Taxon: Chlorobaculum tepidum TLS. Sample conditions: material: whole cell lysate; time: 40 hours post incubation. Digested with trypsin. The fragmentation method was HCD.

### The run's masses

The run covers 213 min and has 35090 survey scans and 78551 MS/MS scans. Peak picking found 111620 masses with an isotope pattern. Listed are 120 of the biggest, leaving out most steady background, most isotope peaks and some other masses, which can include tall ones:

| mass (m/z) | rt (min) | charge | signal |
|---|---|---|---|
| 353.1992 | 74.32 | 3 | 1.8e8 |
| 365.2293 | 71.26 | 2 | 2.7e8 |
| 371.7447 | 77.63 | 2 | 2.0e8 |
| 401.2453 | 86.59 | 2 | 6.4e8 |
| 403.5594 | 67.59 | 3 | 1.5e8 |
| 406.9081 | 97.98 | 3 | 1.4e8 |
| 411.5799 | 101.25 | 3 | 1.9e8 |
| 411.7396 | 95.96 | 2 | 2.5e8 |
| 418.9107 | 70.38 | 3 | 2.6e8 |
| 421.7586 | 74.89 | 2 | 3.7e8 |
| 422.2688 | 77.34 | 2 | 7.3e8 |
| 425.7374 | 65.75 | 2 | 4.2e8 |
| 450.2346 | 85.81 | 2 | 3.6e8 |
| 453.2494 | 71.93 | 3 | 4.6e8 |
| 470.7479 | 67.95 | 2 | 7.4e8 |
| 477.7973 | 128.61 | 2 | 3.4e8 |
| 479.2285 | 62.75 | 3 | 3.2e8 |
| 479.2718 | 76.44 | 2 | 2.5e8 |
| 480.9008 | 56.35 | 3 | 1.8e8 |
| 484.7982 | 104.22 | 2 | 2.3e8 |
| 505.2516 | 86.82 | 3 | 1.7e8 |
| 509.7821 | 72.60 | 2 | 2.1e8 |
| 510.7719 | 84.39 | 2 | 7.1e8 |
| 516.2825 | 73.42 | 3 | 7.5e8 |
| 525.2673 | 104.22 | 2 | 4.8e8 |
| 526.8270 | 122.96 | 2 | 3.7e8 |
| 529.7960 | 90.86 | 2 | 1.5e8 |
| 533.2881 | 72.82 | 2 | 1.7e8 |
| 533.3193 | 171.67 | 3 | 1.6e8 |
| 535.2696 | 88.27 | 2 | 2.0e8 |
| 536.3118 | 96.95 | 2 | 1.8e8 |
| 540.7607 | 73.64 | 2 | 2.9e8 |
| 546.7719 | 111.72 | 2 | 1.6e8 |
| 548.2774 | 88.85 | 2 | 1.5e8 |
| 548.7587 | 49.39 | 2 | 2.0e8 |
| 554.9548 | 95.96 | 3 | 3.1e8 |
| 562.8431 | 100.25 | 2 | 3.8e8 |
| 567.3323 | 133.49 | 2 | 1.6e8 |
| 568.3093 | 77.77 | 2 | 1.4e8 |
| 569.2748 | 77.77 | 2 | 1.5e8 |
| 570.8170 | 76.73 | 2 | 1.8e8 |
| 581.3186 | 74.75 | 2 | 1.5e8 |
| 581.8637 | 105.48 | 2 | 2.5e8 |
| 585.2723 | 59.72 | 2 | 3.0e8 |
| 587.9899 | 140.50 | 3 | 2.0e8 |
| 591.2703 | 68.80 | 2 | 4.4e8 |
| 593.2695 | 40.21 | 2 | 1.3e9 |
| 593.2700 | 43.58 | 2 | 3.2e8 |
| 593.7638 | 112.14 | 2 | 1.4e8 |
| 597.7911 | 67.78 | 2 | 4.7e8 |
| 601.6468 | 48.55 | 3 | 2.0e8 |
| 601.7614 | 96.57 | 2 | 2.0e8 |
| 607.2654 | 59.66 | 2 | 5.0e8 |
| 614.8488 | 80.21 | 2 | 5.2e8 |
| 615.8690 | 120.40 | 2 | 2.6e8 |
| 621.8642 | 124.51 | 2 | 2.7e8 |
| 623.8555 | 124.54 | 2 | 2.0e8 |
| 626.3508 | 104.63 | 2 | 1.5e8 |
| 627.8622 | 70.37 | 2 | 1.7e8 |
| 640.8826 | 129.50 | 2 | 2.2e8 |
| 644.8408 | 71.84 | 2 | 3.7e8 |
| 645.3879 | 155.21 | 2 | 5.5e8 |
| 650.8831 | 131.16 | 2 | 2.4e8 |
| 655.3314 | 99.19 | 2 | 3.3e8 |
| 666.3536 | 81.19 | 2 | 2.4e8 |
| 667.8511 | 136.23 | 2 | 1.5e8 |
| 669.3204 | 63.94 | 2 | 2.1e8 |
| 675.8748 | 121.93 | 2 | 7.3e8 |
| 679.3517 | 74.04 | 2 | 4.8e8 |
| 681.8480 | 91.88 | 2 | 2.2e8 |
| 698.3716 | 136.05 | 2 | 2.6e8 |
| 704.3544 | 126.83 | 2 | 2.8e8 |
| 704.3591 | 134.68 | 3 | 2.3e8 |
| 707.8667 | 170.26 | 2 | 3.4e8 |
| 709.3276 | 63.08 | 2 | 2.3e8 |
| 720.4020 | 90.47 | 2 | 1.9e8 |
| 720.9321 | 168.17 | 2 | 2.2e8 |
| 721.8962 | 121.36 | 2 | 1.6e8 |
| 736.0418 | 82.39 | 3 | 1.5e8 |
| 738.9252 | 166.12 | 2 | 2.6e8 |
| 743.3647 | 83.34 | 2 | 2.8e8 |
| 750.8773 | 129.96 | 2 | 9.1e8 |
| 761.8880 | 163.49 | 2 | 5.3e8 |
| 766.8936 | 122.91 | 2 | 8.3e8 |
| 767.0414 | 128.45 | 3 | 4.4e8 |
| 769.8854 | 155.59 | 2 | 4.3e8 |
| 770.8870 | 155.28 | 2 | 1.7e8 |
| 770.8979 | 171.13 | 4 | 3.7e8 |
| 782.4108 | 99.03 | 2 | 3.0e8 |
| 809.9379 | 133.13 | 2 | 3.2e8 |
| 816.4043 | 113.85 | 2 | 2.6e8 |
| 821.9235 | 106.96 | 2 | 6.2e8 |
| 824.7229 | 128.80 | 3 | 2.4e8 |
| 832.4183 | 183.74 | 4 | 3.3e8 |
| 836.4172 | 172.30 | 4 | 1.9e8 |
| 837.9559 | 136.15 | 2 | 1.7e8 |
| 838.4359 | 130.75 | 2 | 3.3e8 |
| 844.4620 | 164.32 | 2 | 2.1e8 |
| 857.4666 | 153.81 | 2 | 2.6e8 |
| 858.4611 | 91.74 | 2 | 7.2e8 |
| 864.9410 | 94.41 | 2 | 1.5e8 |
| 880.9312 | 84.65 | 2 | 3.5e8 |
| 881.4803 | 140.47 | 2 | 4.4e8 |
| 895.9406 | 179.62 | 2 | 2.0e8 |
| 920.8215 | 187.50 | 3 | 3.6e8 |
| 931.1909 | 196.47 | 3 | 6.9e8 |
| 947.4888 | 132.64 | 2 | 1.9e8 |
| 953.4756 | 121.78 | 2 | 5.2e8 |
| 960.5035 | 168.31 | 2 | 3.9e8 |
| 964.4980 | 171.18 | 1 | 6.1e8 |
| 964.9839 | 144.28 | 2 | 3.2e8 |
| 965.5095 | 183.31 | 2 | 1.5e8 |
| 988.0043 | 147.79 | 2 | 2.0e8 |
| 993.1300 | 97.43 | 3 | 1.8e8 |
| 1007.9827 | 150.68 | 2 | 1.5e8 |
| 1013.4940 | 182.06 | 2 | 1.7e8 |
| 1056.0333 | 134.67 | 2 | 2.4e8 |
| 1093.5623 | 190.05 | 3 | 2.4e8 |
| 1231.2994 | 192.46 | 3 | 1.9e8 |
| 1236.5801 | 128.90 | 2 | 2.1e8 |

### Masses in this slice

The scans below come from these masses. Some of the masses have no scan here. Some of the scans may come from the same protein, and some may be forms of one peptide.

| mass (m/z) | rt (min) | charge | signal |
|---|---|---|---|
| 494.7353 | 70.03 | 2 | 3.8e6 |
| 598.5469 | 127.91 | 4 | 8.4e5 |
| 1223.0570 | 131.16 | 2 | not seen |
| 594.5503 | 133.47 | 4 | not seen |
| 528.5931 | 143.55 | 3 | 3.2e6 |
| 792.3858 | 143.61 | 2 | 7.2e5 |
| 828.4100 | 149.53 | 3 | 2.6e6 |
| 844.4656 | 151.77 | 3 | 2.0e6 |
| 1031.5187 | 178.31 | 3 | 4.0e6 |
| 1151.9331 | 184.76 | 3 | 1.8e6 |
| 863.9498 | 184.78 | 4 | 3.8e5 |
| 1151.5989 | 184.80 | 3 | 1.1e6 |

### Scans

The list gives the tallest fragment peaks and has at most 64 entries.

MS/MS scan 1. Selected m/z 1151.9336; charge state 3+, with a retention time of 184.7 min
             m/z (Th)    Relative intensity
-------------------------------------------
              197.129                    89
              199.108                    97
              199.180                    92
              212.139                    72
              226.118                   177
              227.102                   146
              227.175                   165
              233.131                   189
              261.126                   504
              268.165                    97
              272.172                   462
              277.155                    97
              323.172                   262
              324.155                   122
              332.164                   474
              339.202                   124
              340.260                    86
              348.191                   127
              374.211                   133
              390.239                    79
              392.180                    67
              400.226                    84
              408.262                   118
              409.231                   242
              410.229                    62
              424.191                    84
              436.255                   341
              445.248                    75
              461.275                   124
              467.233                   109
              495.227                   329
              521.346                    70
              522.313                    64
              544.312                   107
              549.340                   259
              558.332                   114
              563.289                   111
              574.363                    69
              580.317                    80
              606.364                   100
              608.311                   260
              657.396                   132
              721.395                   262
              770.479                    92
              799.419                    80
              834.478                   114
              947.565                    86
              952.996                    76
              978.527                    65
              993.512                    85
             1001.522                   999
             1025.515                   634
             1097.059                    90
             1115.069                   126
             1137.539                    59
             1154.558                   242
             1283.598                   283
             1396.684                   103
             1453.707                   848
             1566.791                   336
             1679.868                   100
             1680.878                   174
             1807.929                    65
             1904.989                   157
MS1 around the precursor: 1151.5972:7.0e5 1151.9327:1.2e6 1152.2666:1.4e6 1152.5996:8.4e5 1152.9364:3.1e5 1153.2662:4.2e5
Leading candidate: M(+15.99)LAYLILLYDPEPPQLIGIEEPENYLHPR at M+1 (confidence 99%)
From: Uncharacterized protein (CT0909, Q8KDY5)
Ions assigned:
b2-CH4SO 197.13
int(PE-CO) 199.11
int(LI-CO) 199.18
int(PQ) 226.12
int(PE) 227.10
int(LI) 227.18
a2 233.13
b2 261.13
b3-CH4SO 268.17
y2 272.17
int(YL) 277.16
int(PPQ) 323.17
int(PEP) 324.16
b3 332.16
int(PQL) 339.20
int(LIL) 340.26
int(LAY) 348.19
int(YLI) 390.24
int(LYD) 392.18
y3 409.23
int(PPQL) 436.26
int(LAYL) 461.28
a4 467.23
b4 495.23
y4 522.31
b5-CH4SO 544.31
int(PPQLI) 549.34
a5 580.32
int(PPQLIG) 606.36
b5 608.31
b6-CH4SO 657.40
b6 721.40
b7-CH4SO 770.48
y6 799.42
b7 834.48
b8 947.57
y16++ 953.00
y17++ 1001.52
y8 1025.52
y9-NH3 1137.54
y9 1154.56
y10 1283.60
y11 1396.68
y12 1453.71
y13 1566.79
y14 1679.87
y14 iso1 1680.88
y15 1807.93
y16 1904.99

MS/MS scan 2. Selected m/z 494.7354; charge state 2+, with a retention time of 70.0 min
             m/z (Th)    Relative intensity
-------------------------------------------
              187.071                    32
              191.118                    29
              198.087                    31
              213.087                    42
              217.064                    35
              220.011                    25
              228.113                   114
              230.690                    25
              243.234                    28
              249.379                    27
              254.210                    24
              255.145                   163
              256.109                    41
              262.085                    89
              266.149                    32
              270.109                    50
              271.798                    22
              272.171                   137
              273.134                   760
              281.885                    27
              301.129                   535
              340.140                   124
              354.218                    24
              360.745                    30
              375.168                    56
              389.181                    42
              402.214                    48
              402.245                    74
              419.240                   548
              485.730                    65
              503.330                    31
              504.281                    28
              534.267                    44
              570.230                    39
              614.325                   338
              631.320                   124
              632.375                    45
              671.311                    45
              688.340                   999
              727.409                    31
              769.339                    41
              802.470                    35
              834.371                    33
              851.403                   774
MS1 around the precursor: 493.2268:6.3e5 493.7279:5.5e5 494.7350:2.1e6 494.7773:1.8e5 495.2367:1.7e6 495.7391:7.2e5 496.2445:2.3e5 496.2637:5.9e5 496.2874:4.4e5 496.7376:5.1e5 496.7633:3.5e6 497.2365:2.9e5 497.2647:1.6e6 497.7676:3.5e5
Leading candidate: HYGPDFPR (confidence 99%)
From: Homoserine O-acetyltransferase (metXA, Q8KES7)
Ions assigned:
int(PD) 213.09
y2-NH3 255.15
int(GPD) 270.11
y2 272.17
a2 273.13
b2 301.13
b3-H2O 340.14
y3-NH3 402.21
y3 419.24
p-H2O++ 485.73
y4 534.27
b5 570.23
y5 631.32
y6-NH3 671.31
y6 688.34
y7-NH3 834.37
y7 851.40

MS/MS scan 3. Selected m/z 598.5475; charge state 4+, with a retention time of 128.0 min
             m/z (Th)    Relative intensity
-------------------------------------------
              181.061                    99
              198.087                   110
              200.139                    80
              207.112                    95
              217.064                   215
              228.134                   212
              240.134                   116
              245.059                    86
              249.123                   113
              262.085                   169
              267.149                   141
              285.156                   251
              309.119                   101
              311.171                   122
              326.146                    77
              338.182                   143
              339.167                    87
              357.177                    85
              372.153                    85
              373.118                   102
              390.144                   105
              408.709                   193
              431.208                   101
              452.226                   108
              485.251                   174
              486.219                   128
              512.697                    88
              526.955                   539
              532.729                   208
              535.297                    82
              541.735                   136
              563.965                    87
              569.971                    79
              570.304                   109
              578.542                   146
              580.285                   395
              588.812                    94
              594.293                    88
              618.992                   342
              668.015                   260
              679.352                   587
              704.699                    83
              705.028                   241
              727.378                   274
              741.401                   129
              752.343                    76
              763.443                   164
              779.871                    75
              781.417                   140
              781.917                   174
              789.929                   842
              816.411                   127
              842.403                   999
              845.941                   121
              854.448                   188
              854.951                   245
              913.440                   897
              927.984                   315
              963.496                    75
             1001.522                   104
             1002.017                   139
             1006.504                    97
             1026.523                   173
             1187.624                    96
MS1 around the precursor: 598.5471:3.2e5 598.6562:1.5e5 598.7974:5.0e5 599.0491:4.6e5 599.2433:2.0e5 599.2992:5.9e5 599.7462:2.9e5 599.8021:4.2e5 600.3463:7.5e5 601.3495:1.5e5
Leading candidate: M(+15.99)NQFFEPPRVEALHVQNYR (confidence 99%)
From: Uncharacterized protein (CT0909, Q8KDY5)
Ions assigned:
b2-CH4SO 198.09
int(VQ-CO) 200.14
int(VQ) 228.13
b2-NH3 245.06
b2 262.09
b3-CH4SO 326.15
y2 338.18
b3-NH3 373.12
b3 390.14
y6++ 408.71
y3 452.23
y13+++ 526.96
y14+++ 569.97
y14+++ iso1 570.30
y4 580.29
p-NH3++++ 594.29
y15+++ 618.99
y16+++ 668.02
y5 679.35
y12++ 741.40
b13-NH3++ 779.87
y13-NH3++ 781.42
y13-NH3++ iso1 781.92
y13++ 789.93
y6 816.41
y14-NH3++ 845.94
y14++ 854.45
y14++ iso1 854.95
y15++ 927.98
y16++ 1001.52
y16++ iso1 1002.02
Likely interfering peptide: GNLADELFYR (2+), giving b3 285.16, y3 485.25, y5 727.38, y6 842.40, y7 913.44, y8 1026.52

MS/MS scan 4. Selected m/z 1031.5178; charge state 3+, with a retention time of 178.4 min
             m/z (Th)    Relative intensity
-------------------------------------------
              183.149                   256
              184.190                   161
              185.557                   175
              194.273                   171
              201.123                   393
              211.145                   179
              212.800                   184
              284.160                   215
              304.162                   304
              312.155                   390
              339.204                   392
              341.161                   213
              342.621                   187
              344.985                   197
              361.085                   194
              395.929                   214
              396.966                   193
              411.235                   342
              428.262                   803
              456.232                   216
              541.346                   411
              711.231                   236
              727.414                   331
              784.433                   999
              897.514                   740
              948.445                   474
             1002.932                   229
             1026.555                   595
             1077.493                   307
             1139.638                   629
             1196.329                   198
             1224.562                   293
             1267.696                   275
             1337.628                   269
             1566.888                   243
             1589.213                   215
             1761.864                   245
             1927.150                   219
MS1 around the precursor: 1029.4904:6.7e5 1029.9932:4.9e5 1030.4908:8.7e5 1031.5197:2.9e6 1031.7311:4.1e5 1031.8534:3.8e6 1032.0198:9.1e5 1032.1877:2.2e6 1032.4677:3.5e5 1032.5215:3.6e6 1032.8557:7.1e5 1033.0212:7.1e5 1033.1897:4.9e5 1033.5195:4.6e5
Leading candidate: SIISDTTQYFESNEPLQLELGGELPGVR (confidence 90%)
From: Homoserine O-acetyltransferase (metXA, Q8KES7)
Ions assigned:
int(PL-CO) 183.15
b2 201.12
int(PL) 211.15
int(PLQ) 339.20
y4-NH3 411.24
y4 428.26
y5 541.35
y7 727.41
y8 784.43
y9 897.51
y10 1026.56
y11 1139.64
y12 1267.70

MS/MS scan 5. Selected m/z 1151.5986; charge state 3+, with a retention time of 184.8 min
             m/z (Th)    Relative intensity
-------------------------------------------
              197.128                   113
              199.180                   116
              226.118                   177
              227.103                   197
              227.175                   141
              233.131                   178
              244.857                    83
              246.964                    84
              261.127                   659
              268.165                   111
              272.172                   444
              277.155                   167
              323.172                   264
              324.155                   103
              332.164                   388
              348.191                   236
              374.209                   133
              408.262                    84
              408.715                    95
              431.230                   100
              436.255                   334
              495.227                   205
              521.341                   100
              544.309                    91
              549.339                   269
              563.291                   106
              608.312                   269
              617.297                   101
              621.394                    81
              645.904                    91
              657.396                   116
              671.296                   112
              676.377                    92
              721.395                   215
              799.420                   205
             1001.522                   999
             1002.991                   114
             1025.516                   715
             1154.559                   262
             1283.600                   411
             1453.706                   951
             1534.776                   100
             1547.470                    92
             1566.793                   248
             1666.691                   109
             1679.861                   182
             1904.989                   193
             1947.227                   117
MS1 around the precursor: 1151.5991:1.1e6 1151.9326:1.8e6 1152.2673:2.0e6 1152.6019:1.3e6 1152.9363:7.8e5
Leading candidate: M(+15.99)LAYLILLYDPEPPQLIGIEEPENYLHPR (confidence 99%)
From: Uncharacterized protein (CT0909, Q8KDY5)
Ions assigned:
b2-CH4SO 197.13
int(LI-CO) 199.18
int(PQ) 226.12
int(PE) 227.10
int(LI) 227.18
a2 233.13
b2 261.13
b3-CH4SO 268.17
y2 272.17
int(YL) 277.16
int(PPQ) 323.17
int(PEP) 324.16
b3 332.16
int(LAY) 348.19
b4-CH4SO 431.23
int(PPQL) 436.26
b4 495.23
b5-CH4SO 544.31
int(PPQLI) 549.34
b5 608.31
int(PENYL) 617.30
b6-CH4SO 657.40
b6 721.40
y6 799.42
y17++ 1001.52
y8 1025.52
y9 1154.56
y10 1283.60
y12 1453.71
y13 1566.79
y14 1679.86
y16 1904.99

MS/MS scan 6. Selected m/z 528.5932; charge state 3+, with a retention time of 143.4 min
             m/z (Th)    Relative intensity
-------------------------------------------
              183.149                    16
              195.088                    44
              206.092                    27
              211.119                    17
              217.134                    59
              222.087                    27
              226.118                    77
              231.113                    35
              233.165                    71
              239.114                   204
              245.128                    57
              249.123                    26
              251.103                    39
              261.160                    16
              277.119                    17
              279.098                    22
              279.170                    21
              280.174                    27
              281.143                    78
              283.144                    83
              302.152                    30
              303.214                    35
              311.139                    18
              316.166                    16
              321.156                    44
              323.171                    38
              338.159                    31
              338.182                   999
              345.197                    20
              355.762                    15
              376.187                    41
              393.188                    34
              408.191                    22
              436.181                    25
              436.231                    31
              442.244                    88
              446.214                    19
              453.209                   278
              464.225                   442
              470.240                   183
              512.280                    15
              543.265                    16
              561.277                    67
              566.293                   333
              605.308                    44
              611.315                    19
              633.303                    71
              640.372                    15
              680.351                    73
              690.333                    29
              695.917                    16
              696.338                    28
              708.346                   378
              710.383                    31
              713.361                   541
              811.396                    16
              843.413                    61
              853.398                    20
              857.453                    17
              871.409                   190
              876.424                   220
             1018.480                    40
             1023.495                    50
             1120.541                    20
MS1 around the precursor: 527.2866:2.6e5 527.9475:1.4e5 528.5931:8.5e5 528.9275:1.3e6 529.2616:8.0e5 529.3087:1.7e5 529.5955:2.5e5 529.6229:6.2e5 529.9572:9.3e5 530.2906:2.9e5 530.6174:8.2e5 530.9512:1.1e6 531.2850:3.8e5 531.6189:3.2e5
Leading candidate: THPGAPFYFLDYR (confidence 99%)
From: Uncharacterized protein (CT0909, Q8KDY5)
Ions assigned:
a2 211.12
int(PF-CO) 217.13
int(PGA) 226.12
int(FL-CO) 233.17
b2 239.11
int(PF) 245.13
int(DY-CO) 251.10
int(FL) 261.16
int(DY) 279.10
b6++ 281.14
int(FY-CO) 283.14
int(FY) 311.14
int(APF) 316.17
y2-NH3 321.16
int(PGAP) 323.17
y2 338.18
int(FLD) 376.19
b4 393.19
int(PFY) 408.19
y3-NH3 436.18
a5 436.23
b5-H2O 446.21
y3 453.21
b5 464.23
int(PGAPF) 470.24
b6-H2O 543.27
b6 561.28
y4 566.29
int(PGAPFY) 633.30
a7 680.35
b7-H2O 690.33
y5-NH3 696.34
b7 708.35
y5 713.36
a8 843.41
b8-H2O 853.40
b8 871.41
y6 876.42
b9 1018.48
y7 1023.50
y8 1120.54

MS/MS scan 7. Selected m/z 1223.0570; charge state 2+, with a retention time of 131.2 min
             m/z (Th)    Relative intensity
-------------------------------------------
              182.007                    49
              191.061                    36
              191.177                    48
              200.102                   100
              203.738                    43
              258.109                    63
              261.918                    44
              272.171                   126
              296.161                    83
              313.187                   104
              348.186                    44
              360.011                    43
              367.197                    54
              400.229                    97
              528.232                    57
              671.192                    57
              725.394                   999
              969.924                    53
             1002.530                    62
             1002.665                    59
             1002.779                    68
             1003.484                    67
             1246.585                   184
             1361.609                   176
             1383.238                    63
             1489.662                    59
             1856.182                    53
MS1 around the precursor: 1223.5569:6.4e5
Leading candidate: QAIAADAEWQDGWYDPEVQPR (confidence 90%)
From: Homoserine O-acetyltransferase (metXA, Q8KES7)
Ions assigned:
b2 200.10
int(AAD) 258.11
y2 272.17
b3-NH3 296.16
b3 313.19
b4-NH3 367.20
y3 400.23
y6 725.39
y8 1003.48
y10 1246.59
y11 1361.61
y12 1489.66

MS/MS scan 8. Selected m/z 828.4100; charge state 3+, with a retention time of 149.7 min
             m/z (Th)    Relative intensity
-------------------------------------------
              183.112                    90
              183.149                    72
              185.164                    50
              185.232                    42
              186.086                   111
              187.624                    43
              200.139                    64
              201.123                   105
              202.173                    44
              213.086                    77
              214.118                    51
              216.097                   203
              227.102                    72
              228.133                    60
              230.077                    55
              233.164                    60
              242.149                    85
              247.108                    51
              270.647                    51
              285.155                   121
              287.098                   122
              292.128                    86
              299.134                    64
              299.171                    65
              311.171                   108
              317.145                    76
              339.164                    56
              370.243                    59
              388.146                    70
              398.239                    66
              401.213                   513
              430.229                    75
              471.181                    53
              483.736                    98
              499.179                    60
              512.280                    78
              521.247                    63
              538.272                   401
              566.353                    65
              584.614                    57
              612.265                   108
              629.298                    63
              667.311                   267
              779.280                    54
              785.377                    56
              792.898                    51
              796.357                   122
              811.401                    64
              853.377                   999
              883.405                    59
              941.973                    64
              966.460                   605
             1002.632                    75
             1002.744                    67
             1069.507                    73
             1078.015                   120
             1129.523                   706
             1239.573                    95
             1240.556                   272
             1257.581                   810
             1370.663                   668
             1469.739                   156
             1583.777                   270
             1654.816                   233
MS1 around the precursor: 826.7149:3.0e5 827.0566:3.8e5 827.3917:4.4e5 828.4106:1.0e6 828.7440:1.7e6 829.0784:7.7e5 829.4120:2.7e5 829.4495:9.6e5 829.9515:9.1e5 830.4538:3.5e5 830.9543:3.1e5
Leading candidate: LSQTGDNLANVIQYLGEEHPER (confidence 99%)
From: Uncharacterized protein (CT0909, Q8KDY5)
Ions assigned:
b2-H2O 183.11
int(AN) 186.09
int(NL-CO) 200.14
b2 201.12
int(NV) 214.12
int(SQ) 216.10
int(PE) 227.10
int(NL) 228.13
int(DN) 230.08
int(IQ) 242.15
int(ANV) 285.16
int(GDN) 287.10
int(QY) 292.13
int(SQT-H2O) 299.13
int(NLA) 299.17
b3-H2O 311.17
int(SQT) 317.15
int(TGDN) 388.15
int(LANV) 398.24
y3 401.21
b4 430.23
y8++ 483.74
y4-NH3 521.25
y4 538.27
y10++ 629.30
y5 667.31
y6 796.36
y7 853.38
b9-NH3 883.41
y8 966.46
y19-NH3++ 1069.51
y19++ 1078.02
y9 1129.52
y10-H2O 1239.57
y10-NH3 1240.56
y10 1257.58
y11 1370.66
y12 1469.74
y13 1583.78
y14 1654.82

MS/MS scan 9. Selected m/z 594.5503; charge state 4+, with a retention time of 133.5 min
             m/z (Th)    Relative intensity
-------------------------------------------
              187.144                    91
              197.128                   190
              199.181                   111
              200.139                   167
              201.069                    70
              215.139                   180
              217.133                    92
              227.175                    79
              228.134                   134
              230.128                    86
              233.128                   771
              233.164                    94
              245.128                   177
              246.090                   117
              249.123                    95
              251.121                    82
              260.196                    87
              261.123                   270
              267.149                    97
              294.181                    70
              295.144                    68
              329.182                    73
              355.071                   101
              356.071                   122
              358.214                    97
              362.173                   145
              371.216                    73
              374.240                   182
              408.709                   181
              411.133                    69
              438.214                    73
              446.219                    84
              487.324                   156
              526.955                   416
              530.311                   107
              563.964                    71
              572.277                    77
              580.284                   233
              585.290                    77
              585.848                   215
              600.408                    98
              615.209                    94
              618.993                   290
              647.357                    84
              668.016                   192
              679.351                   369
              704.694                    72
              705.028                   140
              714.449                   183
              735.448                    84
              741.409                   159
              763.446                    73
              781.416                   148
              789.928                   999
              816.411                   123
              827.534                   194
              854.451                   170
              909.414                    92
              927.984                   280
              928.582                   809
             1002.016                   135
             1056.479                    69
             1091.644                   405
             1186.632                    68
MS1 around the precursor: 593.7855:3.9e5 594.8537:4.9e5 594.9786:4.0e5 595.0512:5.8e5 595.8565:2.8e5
Relative to scan 3, the neutral mass is about 15.99 Da lighter. Shared peaks include that scan's y6++, y12++, y13++, y13+++, y14++, y15++, y15+++ and y16+++. Shifted by that mass: scan 3's b2 to 246.09.
Leading candidate: MNQFFEPPRVEALHVQNYR (confidence 99%)
From: Uncharacterized protein (CT0909, Q8KDY5)
Ions assigned:
b2 246.09
y6++ 408.71
y13+++ 526.96
y4 580.28
y15+++ 618.99
y16+++ 668.02
y5 679.35
y12++ 741.41
y13-NH3++ 781.42
y13++ 789.93
y6 816.41
y14++ 854.45
y15++ 927.98

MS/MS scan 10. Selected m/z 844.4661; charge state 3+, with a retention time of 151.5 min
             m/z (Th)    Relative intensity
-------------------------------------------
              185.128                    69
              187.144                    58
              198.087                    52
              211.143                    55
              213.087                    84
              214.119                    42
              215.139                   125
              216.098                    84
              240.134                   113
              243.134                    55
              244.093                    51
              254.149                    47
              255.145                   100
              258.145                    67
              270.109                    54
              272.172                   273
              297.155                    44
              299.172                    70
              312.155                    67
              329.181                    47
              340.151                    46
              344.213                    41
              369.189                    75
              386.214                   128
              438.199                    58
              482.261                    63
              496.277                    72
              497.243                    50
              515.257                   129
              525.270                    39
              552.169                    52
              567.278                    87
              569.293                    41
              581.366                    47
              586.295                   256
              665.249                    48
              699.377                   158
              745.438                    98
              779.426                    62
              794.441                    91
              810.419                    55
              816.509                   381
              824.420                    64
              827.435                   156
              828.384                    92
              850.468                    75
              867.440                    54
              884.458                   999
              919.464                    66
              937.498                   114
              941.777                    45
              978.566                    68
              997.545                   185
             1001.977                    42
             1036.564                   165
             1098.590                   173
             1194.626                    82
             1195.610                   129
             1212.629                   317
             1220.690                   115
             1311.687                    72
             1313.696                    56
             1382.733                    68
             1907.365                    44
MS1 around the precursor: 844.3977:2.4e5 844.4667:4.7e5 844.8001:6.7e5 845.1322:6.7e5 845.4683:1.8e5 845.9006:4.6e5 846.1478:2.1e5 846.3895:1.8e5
Leading candidate: IEKPLSGPDVLAVNTLGQLAENPR (confidence 99%)
From: Uncharacterized protein (CT0909, Q8KDY5)
Ions assigned:
int(LA) 185.13
int(NT-H2O) 198.09
int(PL) 211.14
int(PD) 213.09
int(VN) 214.12
a2 215.14
int(NT) 216.10
int(EK-H2O) 240.13
b2 243.13
int(EN) 244.09
y2-NH3 255.15
int(EK) 258.15
int(GPD) 270.11
y2 272.17
int(LGQ) 299.17
int(PDV) 312.16
int(NTL) 329.18
y3-NH3 369.19
y3 386.21
int(PDVLA) 496.28
y4-H2O 497.24
y4 515.26
int(PLSGPD) 567.28
b5 581.37
y5 586.30
y6 699.38
y7 827.44
y8 884.46
b9 937.50
y9 997.55
b10 1036.56
y10 1098.59
y11-H2O 1194.63
y11-NH3 1195.61
y11 1212.63
b12 1220.69
y13 1382.73

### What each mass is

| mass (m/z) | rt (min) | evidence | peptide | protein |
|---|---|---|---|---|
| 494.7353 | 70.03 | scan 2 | HYGPDFPR | metXA |
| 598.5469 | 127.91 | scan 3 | M(+15.99)NQFFEPPRVEALHVQNYR | Uncharacterized protein (Q8KDY5) |
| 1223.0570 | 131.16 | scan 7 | QAIAADAEWQDGWYDPEVQPR | metXA |
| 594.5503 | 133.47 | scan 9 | MNQFFEPPRVEALHVQNYR | Uncharacterized protein (Q8KDY5) |
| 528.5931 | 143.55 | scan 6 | THPGAPFYFLDYR | Uncharacterized protein (Q8KDY5) |
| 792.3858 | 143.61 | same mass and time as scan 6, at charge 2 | THPGAPFYFLDYR | Uncharacterized protein (Q8KDY5) |
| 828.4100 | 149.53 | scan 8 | LSQTGDNLANVIQYLGEEHPER | Uncharacterized protein (Q8KDY5) |
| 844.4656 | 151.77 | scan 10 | IEKPLSGPDVLAVNTLGQLAENPR | Uncharacterized protein (Q8KDY5) |
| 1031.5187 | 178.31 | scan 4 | SIISDTTQYFESNEPLQLELGGELPGVR | metXA |
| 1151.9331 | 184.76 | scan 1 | M(+15.99)LAYLILLYDPEPPQLIGIEEPENYLHPR at M+1 | Uncharacterized protein (Q8KDY5) |
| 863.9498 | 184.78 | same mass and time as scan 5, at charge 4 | M(+15.99)LAYLILLYDPEPPQLIGIEEPENYLHPR | Uncharacterized protein (Q8KDY5) |
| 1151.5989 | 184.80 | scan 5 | M(+15.99)LAYLILLYDPEPPQLIGIEEPENYLHPR | Uncharacterized protein (Q8KDY5) |

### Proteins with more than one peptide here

- Scans 1, 3, 5, 6, 8, 9 and 10: 5 peptides of Uncharacterized protein (CT0909, Q8KDY5). These scans cover residues 2-20, 124-136, 155-178, 211-232 and 285-313 of its 402 residues.
- Scans 2, 4 and 7: 3 peptides of Homoserine O-acetyltransferase (metXA, Q8KES7). These scans cover residues 8-35, 110-117 and 188-208 of its 356 residues.